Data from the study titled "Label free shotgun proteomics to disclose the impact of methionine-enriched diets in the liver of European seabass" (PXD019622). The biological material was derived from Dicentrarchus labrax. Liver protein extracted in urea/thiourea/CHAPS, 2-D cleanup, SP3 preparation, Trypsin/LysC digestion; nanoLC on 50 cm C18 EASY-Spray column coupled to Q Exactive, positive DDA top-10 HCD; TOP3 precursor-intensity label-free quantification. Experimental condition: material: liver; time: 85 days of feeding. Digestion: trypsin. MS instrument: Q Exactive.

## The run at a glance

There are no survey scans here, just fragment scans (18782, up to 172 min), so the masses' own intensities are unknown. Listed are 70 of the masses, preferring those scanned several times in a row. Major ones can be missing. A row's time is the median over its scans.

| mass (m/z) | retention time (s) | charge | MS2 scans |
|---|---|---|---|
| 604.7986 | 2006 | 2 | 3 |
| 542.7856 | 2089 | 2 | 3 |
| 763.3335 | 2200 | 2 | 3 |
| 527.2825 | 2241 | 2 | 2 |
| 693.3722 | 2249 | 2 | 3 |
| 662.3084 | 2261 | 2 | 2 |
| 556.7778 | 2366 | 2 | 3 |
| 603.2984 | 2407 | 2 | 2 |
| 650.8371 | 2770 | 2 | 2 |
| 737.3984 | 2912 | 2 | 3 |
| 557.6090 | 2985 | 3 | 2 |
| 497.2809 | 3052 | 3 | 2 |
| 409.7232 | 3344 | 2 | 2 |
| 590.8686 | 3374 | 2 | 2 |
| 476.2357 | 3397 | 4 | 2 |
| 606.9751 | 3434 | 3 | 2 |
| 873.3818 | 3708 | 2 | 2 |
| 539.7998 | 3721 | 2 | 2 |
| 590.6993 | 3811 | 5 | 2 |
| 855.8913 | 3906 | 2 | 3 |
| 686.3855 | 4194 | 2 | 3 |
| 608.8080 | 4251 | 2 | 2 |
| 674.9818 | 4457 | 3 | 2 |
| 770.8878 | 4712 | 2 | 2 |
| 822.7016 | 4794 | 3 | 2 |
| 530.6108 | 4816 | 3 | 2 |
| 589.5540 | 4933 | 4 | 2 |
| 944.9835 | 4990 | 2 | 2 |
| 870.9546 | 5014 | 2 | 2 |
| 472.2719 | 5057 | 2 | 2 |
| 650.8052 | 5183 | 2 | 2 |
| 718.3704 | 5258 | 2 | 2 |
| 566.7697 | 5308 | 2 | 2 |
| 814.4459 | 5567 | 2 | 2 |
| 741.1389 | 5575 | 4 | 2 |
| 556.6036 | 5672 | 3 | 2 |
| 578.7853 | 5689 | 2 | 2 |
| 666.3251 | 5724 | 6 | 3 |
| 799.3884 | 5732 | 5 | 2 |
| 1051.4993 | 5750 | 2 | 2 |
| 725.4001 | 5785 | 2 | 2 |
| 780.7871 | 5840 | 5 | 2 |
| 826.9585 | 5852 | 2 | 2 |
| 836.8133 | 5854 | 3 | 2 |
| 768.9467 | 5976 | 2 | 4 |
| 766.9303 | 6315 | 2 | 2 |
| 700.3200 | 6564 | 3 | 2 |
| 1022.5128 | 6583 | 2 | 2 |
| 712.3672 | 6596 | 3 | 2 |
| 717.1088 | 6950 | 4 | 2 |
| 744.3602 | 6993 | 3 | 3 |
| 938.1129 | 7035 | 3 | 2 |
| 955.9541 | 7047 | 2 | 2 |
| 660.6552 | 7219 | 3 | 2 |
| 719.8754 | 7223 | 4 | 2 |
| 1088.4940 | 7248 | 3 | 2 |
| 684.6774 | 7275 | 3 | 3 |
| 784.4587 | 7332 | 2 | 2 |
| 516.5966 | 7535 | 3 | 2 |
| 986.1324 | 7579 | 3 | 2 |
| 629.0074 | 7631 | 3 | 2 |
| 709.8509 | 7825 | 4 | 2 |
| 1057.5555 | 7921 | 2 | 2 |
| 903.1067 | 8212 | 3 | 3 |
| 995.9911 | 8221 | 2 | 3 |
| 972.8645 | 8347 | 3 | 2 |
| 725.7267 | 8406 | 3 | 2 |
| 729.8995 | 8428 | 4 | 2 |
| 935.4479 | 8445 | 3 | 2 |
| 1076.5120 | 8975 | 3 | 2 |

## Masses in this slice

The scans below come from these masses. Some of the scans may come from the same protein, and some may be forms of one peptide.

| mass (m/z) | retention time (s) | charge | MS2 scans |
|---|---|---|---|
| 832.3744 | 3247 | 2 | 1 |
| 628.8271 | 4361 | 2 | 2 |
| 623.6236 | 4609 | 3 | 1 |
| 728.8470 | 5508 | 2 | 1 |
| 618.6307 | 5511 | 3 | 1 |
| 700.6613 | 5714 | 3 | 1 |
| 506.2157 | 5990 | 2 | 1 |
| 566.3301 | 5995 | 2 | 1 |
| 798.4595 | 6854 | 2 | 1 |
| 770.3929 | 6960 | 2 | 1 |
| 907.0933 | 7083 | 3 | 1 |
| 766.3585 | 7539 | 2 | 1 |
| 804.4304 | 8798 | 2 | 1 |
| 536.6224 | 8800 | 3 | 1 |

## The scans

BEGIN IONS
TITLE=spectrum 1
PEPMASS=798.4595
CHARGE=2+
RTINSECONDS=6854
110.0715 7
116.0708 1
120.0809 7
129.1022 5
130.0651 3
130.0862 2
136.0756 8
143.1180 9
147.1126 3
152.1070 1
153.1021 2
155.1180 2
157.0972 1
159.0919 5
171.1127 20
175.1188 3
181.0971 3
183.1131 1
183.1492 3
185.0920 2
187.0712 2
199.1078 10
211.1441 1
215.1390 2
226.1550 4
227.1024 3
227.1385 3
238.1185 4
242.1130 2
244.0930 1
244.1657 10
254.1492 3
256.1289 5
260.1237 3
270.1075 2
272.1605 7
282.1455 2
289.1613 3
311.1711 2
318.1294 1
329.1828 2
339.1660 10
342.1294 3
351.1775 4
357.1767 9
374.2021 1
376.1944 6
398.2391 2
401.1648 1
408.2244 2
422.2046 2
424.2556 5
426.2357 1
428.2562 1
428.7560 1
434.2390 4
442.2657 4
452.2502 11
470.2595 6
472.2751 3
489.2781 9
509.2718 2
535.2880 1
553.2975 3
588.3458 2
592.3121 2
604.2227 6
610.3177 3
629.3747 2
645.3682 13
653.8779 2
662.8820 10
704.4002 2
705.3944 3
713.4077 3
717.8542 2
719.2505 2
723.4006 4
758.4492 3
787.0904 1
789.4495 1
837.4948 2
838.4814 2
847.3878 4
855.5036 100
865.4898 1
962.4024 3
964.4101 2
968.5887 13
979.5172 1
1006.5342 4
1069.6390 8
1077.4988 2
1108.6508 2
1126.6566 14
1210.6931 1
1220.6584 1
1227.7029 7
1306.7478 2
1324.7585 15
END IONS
Leading candidate: GLTPTGTLPLGVLSGGR
Confidence: 99%
Not ruled out: n/a
Assigned peaks:
int GV-CO 129.1022
a2 143.1180
b2-H2O 153.1021
int GV 157.0972
b2 171.1127
y1 175.1188
int TP-H2O 181.0971
int LP-CO 183.1492
int TP 199.1078
int LP 211.1441
int LT 215.1390
int PTG-H2O 238.1185
int TGT-H2O 242.1130
a3 244.1657
b3-H2O 254.1492
int PTG 256.1289
int TGT 260.1237
b3 272.1605
y3 289.1613
int TPTG 357.1767
y4 376.1944
y9++ 428.2562
y9++ isotope 428.7560
a5 442.2657
b5-H2O 452.2502
b5 470.2595
y5 489.2781
b6-H2O 509.2718
y6 588.3458
b7-H2O 610.3177
y7 645.3682
y14-H2O++ 653.8779
y14++ 662.8820
y15-H2O++ 704.4002
y15++ 713.4077
b8-H2O 723.4006
y8 758.4492
prec-H2O++ 789.4495
y9-H2O 837.4948
y9 855.5036
y10 968.5887
y11 1069.6390
y12-H2O 1108.6508
y12 1126.6566
y13 1227.7029
y14-H2O 1306.7478
y14 1324.7585
Probably co-isolated: VNHPGSEDQLKEVWQEADGLDPEDFDPK (4+, m/z 799.37): y1 147.1126, b3 351.1775, y7 847.3878, b9 964.4101, b10 1077.4988

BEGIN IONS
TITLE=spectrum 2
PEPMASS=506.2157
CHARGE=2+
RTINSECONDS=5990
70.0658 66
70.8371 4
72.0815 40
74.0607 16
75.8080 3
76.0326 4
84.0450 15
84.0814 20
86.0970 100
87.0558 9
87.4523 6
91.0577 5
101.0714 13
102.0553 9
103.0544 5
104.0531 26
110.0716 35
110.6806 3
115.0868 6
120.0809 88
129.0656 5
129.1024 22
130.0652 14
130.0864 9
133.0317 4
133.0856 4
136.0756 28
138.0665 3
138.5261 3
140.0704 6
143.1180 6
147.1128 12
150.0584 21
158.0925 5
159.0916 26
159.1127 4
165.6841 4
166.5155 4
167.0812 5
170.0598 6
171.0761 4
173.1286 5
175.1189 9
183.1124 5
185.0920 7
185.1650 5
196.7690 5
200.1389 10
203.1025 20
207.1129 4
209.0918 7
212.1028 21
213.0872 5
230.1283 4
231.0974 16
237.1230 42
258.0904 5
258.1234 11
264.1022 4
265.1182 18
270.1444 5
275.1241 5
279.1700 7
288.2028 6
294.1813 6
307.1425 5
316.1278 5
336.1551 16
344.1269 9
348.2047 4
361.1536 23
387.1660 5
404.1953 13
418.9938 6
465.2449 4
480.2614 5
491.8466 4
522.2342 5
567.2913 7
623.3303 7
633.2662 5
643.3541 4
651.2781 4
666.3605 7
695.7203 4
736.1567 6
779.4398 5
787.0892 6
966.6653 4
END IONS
Leading candidate: TYAWEPNM
Confidence: 99%
Not ruled out: n/a
Assigned peaks:
imm(P) 70.0658
a1 74.0607
imm(E-H2O) 84.0450
imm(N) 87.0558
imm(E) 102.0553
imm(M) 104.0531
imm(Y) 136.0756
y1 150.0584
imm(W) 159.0916
a2 237.1230
y2 264.1022
b2 265.1182
b3 336.1551
y3-NH3 344.1269
y3 361.1536
int AWE 387.1660
b4 522.2342
b5-H2O 633.2662
b5 651.2781

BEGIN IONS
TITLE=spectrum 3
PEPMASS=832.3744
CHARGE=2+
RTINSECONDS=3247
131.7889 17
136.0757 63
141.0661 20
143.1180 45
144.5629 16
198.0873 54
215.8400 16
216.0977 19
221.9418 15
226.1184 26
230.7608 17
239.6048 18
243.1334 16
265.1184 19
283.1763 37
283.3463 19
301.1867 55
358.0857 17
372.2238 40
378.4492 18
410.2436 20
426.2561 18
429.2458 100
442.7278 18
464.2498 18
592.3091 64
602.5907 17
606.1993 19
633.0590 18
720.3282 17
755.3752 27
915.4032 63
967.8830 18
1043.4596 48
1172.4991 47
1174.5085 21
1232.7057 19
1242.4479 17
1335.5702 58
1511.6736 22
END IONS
Leading candidate: GTGIYEQC[+57.0215]YYGPQK
Confidence: 99%
Not ruled out: n/a
Assigned peaks:
imm(Y) 136.0757
b2-H2O 141.0661
b3-H2O 198.0873
b3 216.0977
int PQ 226.1184
y3 372.2238
y4 429.2458
y5 592.3091
y6 755.3752
y7 915.4032
y8 1043.4596
y9 1172.4991
y10 1335.5702

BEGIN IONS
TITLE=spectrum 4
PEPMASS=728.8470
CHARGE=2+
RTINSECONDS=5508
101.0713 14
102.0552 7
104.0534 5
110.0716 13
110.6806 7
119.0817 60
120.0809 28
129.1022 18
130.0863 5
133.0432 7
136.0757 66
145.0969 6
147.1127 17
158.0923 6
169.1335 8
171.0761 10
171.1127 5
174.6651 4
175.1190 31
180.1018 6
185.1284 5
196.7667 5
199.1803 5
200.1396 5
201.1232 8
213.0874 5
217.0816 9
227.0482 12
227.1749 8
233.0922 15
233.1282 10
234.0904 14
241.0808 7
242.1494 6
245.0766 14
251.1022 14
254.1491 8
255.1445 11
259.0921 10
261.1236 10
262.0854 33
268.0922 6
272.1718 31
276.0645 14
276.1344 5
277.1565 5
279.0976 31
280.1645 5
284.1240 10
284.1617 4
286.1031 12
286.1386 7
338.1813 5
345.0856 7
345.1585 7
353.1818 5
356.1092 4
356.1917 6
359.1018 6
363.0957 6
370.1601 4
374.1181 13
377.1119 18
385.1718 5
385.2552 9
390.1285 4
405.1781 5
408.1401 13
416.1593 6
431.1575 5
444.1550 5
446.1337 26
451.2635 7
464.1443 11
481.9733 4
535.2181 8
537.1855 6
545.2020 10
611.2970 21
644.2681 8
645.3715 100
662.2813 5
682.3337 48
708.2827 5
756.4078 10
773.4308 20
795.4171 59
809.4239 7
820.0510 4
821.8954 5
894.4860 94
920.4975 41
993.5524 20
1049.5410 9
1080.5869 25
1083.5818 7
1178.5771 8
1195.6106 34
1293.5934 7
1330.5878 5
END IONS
Leading candidate: TC[+57.0215]DSVVLAC[+57.0215]LYR
Confidence: 99%
Not ruled out: n/a
Assigned peaks:
imm(C(cam)) 133.0432
imm(Y) 136.0757
y1-NH3 158.0923
y1 175.1190
a2 234.0904
b2 262.0854
y2 338.1813
int C[+57.0215]DS-H2O 345.0856
int LAC[+57.0215] 345.1585
b3-H2O 359.1018
int C[+57.0215]DS 363.0957
b3 377.1119
b4-H2O 446.1337
y3 451.2635
b4 464.1443
b5-H2O 545.2020
y4 611.2970
b6-H2O 644.2681
b6 662.2813
y5 682.3337
y6 795.4171
y7 894.4860
y8 993.5524
y9 1080.5869
y10-NH3 1178.5771
y10 1195.6106

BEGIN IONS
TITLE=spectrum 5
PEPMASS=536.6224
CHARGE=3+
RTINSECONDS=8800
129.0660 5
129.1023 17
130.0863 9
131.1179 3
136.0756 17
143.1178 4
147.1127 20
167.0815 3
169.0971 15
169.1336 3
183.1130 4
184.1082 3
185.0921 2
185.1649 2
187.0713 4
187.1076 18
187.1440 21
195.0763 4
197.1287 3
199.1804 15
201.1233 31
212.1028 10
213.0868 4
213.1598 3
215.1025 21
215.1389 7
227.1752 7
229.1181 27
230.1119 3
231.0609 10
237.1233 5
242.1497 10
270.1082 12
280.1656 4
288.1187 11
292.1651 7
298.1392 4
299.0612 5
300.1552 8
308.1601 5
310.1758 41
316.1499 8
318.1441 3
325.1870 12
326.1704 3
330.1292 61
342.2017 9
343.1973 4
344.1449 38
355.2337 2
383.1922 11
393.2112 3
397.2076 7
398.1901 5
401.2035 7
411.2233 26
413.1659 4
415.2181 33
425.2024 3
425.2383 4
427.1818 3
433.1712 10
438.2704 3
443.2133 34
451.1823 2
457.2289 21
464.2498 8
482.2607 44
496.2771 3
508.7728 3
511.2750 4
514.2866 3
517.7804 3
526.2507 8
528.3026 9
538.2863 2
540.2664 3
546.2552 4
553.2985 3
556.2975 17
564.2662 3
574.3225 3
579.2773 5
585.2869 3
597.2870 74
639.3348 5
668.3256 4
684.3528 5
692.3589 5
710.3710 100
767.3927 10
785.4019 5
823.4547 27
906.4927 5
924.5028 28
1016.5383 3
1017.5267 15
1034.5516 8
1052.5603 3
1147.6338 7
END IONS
Leading candidate: VDDILQTLIDATYK
Confidence: 99%
Not ruled out: n/a
Assigned peaks:
y1-H2O 129.1023
y1-NH3 130.0863
imm(Y) 136.0756
y1 147.1127
int DA 187.0713
a2 187.1076
int TL-CO 187.1440
int TL-H2O 197.1287
int IL-CO 199.1804
int DI-CO 201.1233
int QT-H2O 212.1028
b2 215.1025
int TL 215.1389
int IL 227.1752
int DI 229.1181
int QT 230.1119
int DD 231.0609
int LQ 242.1497
int DAT-H2O 270.1082
int DAT 288.1187
y2-H2O 292.1651
int IDA 300.1552
y2 310.1758
int LQT-H2O 325.1870
b3 330.1292
int DIL 342.2017
int LQT 343.1973
int DDI 344.1449
int ILQ 355.2337
y3-H2O 393.2112
int IDAT 401.2035
y3 411.2233
a4 415.2181
b4-H2O 425.2024
b4 443.2133
int DATY 451.1823
int DDIL 457.2289
y4-H2O 464.2498
y4 482.2607
y9-H2O++ 517.7804
a5 528.3026
b5-H2O 538.2863
b5 556.2975
y10-H2O++ 574.3225
y5-H2O 579.2773
y5 597.2870
b6 684.3528
y6-H2O 692.3589
y6 710.3710
b7-H2O 767.3927
b7 785.4019
y7 823.4547
y8-H2O 906.4927
y8 924.5028
y9-H2O 1034.5516
y9 1052.5603
y10-H2O 1147.6338

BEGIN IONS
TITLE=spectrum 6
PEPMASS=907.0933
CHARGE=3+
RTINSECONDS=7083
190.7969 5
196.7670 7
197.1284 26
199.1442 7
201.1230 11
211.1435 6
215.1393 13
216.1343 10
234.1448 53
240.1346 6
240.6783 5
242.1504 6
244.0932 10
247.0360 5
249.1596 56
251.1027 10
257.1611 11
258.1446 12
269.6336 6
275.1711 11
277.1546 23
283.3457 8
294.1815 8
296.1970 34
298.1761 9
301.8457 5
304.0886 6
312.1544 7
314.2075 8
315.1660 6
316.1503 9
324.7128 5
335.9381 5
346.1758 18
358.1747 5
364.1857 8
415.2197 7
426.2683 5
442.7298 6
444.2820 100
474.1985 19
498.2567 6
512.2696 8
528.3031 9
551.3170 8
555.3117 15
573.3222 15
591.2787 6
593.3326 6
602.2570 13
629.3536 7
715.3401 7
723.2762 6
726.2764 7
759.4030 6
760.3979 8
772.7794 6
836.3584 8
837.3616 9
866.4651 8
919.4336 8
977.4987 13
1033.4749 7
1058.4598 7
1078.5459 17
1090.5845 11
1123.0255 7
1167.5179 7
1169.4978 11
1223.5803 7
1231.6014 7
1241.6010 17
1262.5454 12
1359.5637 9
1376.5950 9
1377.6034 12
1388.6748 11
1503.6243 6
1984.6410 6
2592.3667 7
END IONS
Leading candidate: LTVVDTPGFGDQINNDNC[+57.0215]WEPISK
Confidence: 99%
Not ruled out: n/a
Assigned peaks:
b2-H2O 197.1284
b2 215.1393
y2-H2O 216.1343
y2 234.1448
b3-H2O 296.1970
int PIS 298.1761
b3 314.2075
int VDT 316.1503
int TVVD 415.2197
y4-H2O 426.2683
y4 444.2820
int PGFGD 474.1985
b5 528.3031
y5-H2O 555.3117
y5 573.3222
int PGFGDQ 602.2570
b6 629.3536
y6 759.4030
y7 919.4336
y8 1033.4749
y10 1262.5454
y11-NH3 1359.5637
y11 1376.5950
y11 isotope 1377.6034

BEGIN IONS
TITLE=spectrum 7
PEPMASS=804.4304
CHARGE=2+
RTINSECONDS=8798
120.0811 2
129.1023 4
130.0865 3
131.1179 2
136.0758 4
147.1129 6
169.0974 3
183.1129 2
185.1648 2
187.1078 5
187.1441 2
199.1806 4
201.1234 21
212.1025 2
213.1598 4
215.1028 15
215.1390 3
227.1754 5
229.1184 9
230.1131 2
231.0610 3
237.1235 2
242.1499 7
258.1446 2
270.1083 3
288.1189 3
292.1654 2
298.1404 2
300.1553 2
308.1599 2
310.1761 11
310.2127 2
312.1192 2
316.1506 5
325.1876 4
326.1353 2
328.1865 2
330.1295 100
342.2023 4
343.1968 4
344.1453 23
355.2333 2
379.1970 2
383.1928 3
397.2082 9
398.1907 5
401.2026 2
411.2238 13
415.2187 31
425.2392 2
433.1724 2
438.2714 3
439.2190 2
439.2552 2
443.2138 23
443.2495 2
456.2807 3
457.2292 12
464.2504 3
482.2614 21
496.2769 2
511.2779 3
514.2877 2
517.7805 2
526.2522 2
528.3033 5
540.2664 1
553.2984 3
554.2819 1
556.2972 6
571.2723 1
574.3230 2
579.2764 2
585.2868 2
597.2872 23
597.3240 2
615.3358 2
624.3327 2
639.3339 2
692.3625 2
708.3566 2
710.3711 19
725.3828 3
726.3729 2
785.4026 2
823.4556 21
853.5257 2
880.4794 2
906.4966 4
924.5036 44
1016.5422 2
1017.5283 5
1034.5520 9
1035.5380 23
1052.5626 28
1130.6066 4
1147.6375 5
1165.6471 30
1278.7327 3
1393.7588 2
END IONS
Same neutral mass as scan 5, at another charge and at about the same time. Recurring here: that scan's y2, y3, y4, y5, y6, y7, y8 and y9.
Leading candidate: VDDILQTLIDATYK
Confidence: 99%
Not ruled out: n/a
Assigned peaks:
y1-H2O 129.1023
y1-NH3 130.0865
imm(Y) 136.0758
y1 147.1129
a2 187.1078
int TL-CO 187.1441
int IL-CO 199.1806
int DI-CO 201.1234
int QT-H2O 212.1025
b2 215.1028
int TL 215.1390
int IL 227.1754
int DI 229.1184
int QT 230.1131
int DD 231.0610
int LQ 242.1499
int DAT-H2O 270.1083
int DAT 288.1189
y2-H2O 292.1654
int IDA 300.1553
y2 310.1761
b3-H2O 312.1192
int LQT-H2O 325.1876
b3 330.1295
int DIL 342.2023
int LQT 343.1968
int DDI 344.1453
int ILQ 355.2333
int IDAT 401.2026
y3 411.2238
a4 415.2187
b4 443.2138
int TLID 443.2495
int ILQT 456.2807
int DDIL 457.2292
y4-H2O 464.2504
y4 482.2614
y9-H2O++ 517.7805
a5 528.3033
b5 556.2972
y10-H2O++ 574.3230
y5-H2O 579.2764
y5 597.2872
y6-H2O 692.3625
y6 710.3711
b7 785.4026
y7 823.4556
b8-H2O 880.4794
y8-H2O 906.4966
y8 924.5036
y9-H2O 1034.5520
y9-NH3 1035.5380
y9 1052.5626
y10-H2O 1147.6375
y10 1165.6471
y11 1278.7327
y12 1393.7588

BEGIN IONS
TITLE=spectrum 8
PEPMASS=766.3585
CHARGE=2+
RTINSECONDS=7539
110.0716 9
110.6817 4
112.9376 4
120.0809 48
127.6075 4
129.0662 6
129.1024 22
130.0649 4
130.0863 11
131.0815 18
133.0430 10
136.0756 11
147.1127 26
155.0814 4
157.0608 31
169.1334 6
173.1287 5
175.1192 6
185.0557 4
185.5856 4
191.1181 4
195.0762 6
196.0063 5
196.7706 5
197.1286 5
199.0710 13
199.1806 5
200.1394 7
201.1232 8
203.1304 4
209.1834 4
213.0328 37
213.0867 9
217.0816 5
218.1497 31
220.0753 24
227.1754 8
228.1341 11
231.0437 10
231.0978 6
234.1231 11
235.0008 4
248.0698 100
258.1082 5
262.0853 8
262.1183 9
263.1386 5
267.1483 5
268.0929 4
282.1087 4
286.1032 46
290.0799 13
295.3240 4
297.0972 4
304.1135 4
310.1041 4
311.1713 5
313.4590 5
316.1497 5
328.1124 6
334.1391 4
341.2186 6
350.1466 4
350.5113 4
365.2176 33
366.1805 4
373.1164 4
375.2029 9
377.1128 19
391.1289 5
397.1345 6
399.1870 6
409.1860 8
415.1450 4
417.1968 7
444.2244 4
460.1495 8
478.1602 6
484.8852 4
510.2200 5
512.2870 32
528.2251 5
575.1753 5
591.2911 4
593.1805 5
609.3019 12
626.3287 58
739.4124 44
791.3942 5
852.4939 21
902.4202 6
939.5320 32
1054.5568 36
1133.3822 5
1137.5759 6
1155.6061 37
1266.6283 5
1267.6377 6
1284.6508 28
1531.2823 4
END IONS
Leading candidate: SC[+57.0215]ETDSLINFFAK
Confidence: 99%
Not ruled out: n/a
Assigned peaks:
imm(F) 120.0809
y1-H2O 129.1024
y1-NH3 130.0863
imm(C(cam)) 133.0430
y1 147.1127
int TD-H2O 199.0710
int LI-CO 199.1806
y2-H2O 200.1394
y2-NH3 201.1232
int ET-H2O 213.0867
int TD 217.0816
y2 218.1497
a2 220.0753
int LI 227.1754
int IN 228.1341
int ET 231.0978
int NF-CO 234.1231
b2 248.0698
int C[+57.0215]E-CO 262.0853
int NF 262.1183
int TDS-H2O 286.1032
int C[+57.0215]E 290.0799
int TDS 304.1135
int DSL 316.1497
int LIN 341.2186
y3 365.2176
int FFA 366.1805
int C[+57.0215]ET-H2O 373.1164
int INF 375.2029
b3 377.1128
int C[+57.0215]ET 391.1289
int NFF 409.1860
int TDSL 417.1968
b4-H2O 460.1495
b4 478.1602
y4 512.2870
b5-H2O 575.1753
y5-NH3 609.3019
y5 626.3287
y6 739.4124
y7 852.4939
y8 939.5320
y9 1054.5568
y10 1155.6061
y11-H2O 1266.6283
y11-H2O isotope 1267.6377
y11 1284.6508

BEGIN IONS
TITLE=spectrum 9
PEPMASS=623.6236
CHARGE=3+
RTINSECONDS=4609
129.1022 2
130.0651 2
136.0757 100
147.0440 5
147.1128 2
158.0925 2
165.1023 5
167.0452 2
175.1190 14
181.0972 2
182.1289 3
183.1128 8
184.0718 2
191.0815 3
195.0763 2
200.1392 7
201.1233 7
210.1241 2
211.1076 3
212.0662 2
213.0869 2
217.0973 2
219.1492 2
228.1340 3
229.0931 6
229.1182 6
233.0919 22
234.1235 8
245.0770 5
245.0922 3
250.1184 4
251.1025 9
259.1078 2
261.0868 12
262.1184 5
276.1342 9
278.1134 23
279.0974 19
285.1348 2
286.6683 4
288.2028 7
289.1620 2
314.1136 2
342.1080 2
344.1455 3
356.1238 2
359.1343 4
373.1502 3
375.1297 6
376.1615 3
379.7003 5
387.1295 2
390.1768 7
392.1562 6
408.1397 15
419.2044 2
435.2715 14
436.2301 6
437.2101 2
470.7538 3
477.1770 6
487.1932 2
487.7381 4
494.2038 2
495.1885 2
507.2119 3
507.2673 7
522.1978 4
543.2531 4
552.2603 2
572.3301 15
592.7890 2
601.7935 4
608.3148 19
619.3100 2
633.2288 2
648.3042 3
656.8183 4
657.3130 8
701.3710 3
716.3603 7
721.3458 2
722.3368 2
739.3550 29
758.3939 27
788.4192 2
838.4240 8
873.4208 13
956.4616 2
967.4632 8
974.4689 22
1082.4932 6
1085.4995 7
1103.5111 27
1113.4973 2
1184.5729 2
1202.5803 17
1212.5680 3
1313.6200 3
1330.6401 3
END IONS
Leading candidate: YNNFQVETDGEHFLR
Confidence: 99%
Not ruled out: n/a
Assigned peaks:
imm(Y) 136.0757
y1-NH3 158.0925
y1 175.1190
int QV-CO 200.1392
int VE-CO 201.1233
int VE-H2O 211.1076
int QV 228.1340
int NN 229.0931
int VE 229.1182
int NF-CO 234.1235
a2 250.1184
b2-NH3 261.0868
int NF 262.1184
int FQ 276.1342
b2 278.1134
int HF 285.1348
y4++ 286.6683
y2 288.2028
b3-NH3 375.1297
int NNF 376.1615
y6++ 379.7003
int NFQ 390.1768
b3 392.1562
y3 435.2715
y7++ 437.2101
y8++ 487.7381
b4-NH3 522.1978
y9-H2O++ 543.2531
y9++ 552.2603
y4 572.3301
y10-H2O++ 592.7890
y10++ 601.7935
y11-H2O++ 656.8183
y11-NH3++ 657.3130
y5 701.3710
y12++ 739.3550
y6 758.3939
y7 873.4208
y8-H2O 956.4616
y8 974.4689
y9-H2O 1085.4995
y9 1103.5111
y10-H2O 1184.5729
y10 1202.5803
y11-NH3 1313.6200
y11 1330.6401
Probably co-isolated: YDEVMTAFGGR (2+, m/z 623.28): b2 279.0974, y3 289.1620, b3 408.1397, y4 436.2301, b4 507.2119, y5 507.2673, y6 608.3148, y8 838.4240, y9 967.4632, y10 1082.4932

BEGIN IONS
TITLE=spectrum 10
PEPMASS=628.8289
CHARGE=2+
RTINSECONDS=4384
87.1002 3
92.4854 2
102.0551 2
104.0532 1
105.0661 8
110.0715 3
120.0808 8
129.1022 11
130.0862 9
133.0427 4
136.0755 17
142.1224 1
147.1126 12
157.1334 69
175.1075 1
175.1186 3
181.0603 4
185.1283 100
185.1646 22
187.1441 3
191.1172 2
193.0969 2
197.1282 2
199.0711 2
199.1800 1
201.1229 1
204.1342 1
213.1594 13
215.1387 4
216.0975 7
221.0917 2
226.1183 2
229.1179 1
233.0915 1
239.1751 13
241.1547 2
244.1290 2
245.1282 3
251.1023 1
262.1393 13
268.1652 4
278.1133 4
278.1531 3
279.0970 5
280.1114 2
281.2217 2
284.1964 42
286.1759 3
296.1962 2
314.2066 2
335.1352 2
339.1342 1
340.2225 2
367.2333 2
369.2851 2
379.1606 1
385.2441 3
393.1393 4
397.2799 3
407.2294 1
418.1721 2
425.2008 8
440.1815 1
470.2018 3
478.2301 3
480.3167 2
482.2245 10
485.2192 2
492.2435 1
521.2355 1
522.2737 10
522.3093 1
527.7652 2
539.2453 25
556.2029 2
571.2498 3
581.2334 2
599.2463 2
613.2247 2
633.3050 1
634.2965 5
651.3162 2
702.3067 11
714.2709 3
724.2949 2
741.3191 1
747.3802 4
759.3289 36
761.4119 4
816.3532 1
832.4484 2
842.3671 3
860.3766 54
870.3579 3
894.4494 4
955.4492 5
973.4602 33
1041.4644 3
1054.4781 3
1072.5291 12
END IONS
Leading candidate: ALVLTGYGGYDK
Confidence: 99%
Not ruled out: n/a
Assigned peaks:
y1-H2O 129.1022
y1-NH3 130.0862
imm(Y) 136.0755
y1 147.1126
a2 157.1334
b2 185.1283
int LV-CO 185.1646
int LT-CO 187.1441
int GY-CO 193.0969
int LT-H2O 197.1282
int LV 213.1594
int LT 215.1387
int GY 221.0917
y2-H2O 244.1290
int YD-CO 251.1023
y2 262.1393
int GYG 278.1133
int YD 279.0970
b3 284.1964
int VLT-H2O 296.1962
int VLT 314.2066
int GYGG 335.1352
a4 369.2851
int TGYG 379.1606
int GGYD 393.1393
b4 397.2799
y3 425.2008
y9-H2O++ 478.2301
b5-H2O 480.3167
y4 482.2245
y5-H2O 521.2355
y10-H2O++ 527.7652
y5 539.2453
y6 702.3067
y7-H2O 741.3191
y7 759.3289
b9 832.4484
y8-H2O 842.3671
y8 860.3766
y9-H2O 955.4492
y9 973.4602
y10 1072.5291

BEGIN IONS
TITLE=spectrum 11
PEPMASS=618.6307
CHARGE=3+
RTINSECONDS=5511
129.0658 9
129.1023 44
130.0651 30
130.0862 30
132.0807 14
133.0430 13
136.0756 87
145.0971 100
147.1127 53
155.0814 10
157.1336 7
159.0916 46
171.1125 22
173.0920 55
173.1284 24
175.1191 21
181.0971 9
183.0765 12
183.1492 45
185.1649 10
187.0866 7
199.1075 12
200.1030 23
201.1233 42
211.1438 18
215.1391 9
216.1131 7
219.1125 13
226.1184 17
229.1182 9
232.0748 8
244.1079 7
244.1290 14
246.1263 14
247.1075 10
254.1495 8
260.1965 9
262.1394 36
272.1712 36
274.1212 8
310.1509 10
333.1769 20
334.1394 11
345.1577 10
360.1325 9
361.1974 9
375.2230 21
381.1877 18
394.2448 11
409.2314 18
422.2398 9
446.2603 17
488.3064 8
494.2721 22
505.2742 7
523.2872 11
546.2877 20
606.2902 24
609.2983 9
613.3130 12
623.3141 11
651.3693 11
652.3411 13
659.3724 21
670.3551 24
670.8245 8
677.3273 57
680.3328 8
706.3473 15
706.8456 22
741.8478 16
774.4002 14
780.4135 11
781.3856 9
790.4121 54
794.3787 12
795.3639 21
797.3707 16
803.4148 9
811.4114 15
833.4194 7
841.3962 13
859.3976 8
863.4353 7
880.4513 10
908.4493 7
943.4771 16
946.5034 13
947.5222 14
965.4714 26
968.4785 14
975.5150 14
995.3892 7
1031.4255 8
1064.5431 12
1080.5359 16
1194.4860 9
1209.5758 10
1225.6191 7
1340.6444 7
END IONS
Leading candidate: no confident match

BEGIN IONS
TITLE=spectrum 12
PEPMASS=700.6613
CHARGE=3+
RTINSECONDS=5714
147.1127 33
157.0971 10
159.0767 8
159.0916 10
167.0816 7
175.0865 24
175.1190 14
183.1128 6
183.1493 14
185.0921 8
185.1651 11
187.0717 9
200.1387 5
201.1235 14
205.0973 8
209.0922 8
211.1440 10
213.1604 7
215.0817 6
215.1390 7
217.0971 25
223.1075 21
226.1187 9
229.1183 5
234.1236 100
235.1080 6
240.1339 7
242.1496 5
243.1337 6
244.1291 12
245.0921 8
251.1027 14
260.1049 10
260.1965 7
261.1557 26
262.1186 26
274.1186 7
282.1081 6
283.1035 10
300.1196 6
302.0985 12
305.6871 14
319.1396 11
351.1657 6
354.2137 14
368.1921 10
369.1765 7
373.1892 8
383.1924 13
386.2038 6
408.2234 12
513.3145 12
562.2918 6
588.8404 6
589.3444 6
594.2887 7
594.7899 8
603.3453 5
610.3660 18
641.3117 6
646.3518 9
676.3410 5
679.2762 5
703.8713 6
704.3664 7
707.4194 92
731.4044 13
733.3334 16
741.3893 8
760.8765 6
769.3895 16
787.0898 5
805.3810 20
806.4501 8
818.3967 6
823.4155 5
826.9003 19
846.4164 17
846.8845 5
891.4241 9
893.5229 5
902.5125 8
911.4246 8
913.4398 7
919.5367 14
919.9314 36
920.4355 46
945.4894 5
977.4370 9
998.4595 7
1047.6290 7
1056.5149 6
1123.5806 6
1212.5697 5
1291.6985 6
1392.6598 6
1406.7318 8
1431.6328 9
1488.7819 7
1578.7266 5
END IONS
Leading candidate: NFGEDMDDEKLRELFNK
Confidence: 99%
Not ruled out: n/a
Assigned peaks:
y1 147.1127
a2 234.1236
y2-NH3 244.1291
b2-NH3 245.0921
y2 261.1557
b2 262.1186
int GED 302.0985
b3 319.1396
y3 408.2234
y9++ 588.8404
y9++ isotope 589.3444
y10++ 646.3518
y11++ 703.8713
y11++ isotope 704.3664
y12-NH3++ 760.8765
y12++ 769.3895
y6 806.4501
y13-NH3++ 818.3967
y13++ 826.9003
b14++ 846.8845
y14++ 891.4241
y7-NH3 902.5125
y7 919.5367
y15++ 919.9314
y15++ isotope 920.4355
b16++ 977.4370
y8 1047.6290
y10 1291.6985
y11 1406.7318

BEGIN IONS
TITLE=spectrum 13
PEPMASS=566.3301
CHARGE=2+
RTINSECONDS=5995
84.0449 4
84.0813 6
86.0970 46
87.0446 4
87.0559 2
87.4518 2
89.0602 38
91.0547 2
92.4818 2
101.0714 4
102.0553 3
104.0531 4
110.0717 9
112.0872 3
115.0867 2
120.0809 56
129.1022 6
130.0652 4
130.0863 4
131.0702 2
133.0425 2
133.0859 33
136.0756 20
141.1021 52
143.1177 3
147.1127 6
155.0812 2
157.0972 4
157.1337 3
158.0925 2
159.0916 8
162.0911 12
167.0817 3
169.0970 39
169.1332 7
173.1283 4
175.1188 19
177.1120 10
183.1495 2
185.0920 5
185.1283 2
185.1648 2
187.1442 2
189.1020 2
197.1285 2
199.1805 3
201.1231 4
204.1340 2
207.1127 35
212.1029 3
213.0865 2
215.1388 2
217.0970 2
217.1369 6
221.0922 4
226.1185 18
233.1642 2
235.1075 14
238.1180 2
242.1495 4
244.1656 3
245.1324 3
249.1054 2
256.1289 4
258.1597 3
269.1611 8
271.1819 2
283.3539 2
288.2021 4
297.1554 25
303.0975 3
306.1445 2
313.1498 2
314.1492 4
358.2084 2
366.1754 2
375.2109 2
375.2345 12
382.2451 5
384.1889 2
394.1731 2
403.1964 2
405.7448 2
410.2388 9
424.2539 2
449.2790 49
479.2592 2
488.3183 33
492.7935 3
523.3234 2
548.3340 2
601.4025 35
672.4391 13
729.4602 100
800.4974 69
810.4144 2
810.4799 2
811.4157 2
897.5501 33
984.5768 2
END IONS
Leading candidate: FSPAGAILSIR
Confidence: 99%
Not ruled out: n/a
Assigned peaks:
imm(L/I) 86.0970
imm(R-NH3) 112.0872
imm(F) 120.0809
int PA-CO 141.1021
int SP-CO 157.0972
int AI-CO 157.1337
y1-NH3 158.0925
int SP-H2O 167.0817
int PA 169.0970
int LS-CO 173.1283
y1 175.1188
int SP 185.0920
int AI 185.1283
int LS 201.1231
a2 207.1127
b2-H2O 217.0970
int PAG 226.1185
b2 235.1075
int SPA-H2O 238.1180
int GAI 242.1495
int SPA 256.1289
y2 288.2021
int PAGA 297.1554
int SPAG 313.1498
b3-H2O 314.1492
y3-NH3 358.2084
y3 375.2345
b4 403.1964
int PAGAI 410.2388
y9++ 449.2790
y4 488.3183
y10++ 492.7935
int PAGAIL 523.3234
y5 601.4025
y6 672.4391
y7 729.4602
y8 800.4974
y9 897.5501
y10 984.5768

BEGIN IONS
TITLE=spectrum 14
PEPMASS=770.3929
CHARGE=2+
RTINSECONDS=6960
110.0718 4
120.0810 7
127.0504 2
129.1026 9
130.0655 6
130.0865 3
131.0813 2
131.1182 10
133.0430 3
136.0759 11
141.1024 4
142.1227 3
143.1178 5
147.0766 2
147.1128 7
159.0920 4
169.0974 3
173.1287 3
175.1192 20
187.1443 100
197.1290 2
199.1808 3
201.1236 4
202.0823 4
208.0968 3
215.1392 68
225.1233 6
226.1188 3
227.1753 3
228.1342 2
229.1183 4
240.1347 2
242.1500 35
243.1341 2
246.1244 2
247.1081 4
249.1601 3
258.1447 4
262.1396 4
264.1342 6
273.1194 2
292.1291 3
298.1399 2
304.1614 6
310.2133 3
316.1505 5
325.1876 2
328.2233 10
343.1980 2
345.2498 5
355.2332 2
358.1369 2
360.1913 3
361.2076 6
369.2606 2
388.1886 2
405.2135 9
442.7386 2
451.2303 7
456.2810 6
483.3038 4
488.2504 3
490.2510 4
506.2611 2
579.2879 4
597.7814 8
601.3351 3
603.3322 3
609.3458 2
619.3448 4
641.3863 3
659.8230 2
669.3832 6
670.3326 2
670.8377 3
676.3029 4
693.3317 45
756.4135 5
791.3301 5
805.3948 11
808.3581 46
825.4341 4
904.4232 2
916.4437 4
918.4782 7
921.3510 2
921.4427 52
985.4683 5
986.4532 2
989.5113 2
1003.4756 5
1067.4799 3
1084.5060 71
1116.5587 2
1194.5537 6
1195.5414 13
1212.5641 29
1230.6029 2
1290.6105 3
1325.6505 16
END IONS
Leading candidate: TIIQYIDNQFER
Confidence: 99%
Not ruled out: n/a
Assigned peaks:
imm(F) 120.0810
imm(Y) 136.0759
y1 175.1192
a2 187.1443
b2-H2O 197.1290
int II-CO 199.1808
int ID-CO 201.1236
b2 215.1392
int II 227.1753
int ID 229.1183
int IQ 242.1500
int QY-CO 264.1342
int QY 292.1291
y2 304.1614
b3-H2O 310.2133
b3 328.2233
int IIQ 355.2332
int DNQ 358.1369
int IQY 405.2135
y3 451.2303
b4 456.2810
y4 579.2879
y9-H2O++ 597.7814
b5-H2O 601.3351
b5 619.3448
y5-NH3 676.3029
y5 693.3317
y6-NH3 791.3301
y6 808.3581
y7-NH3 904.4232
y7 921.4427
y8-NH3 1067.4799
y8 1084.5060
y9-H2O 1194.5537
y9-NH3 1195.5414
y9 1212.5641
y10 1325.6505

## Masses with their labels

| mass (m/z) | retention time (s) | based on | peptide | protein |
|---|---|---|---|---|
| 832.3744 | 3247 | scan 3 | GTGIYEQC[+57.0215]YYGPQK | Fibronectin type-III domain-containing protein 3A (A0A8C4INW9) |
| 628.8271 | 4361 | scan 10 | ALVLTGYGGYDK | VAT1 |
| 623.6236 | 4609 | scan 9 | YNNFQVETDGEHFLR | sec24d |
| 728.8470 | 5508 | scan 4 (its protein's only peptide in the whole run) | TC[+57.0215]DSVVLAC[+57.0215]LYR | Coagulation factor VII (A0A8P4GHE6) (rests on one peptide) |
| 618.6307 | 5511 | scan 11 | unknown | - |
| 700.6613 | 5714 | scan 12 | NFGEDMDDEKLRELFNK | a variant or close relative of Polyadenylate-binding protein (A0A8C4E863) |
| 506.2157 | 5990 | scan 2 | TYAWEPNM | b2m |
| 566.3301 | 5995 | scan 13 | FSPAGAILSIR | a variant or close relative of Polyadenylate-binding protein (A0A8C4E863) |
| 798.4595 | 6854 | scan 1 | GLTPTGTLPLGVLSGGR | ppp3ccb |
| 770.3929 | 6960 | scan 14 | TIIQYIDNQFER | Zgc:63587 (A0A8P4GD40) |
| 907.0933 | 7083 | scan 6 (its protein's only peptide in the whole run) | LTVVDTPGFGDQINNDNC[+57.0215]WEPISK | Neuronal-specific septin-3 (A0A8P4KMV9) (rests on one peptide) |
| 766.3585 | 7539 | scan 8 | SC[+57.0215]ETDSLINFFAK | sec24d |
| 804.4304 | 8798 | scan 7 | VDDILQTLIDATYK | Lanosterol 14-alpha demethylase (A0A8P4K4J6) |
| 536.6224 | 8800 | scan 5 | VDDILQTLIDATYK | Lanosterol 14-alpha demethylase (A0A8P4K4J6) |

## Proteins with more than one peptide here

- Scans 8 and 9: 2 peptides of SEC24 homolog D, COPII coat complex component (sec24d, A0A8C4I6M0). These scans cover residues 693-707 and 811-823 of its 1064 residues.
- Scans 12 and 13: 2 peptides of Polyadenylate-binding protein (LOC127366392, A0A8C4E863) or of its close relatives.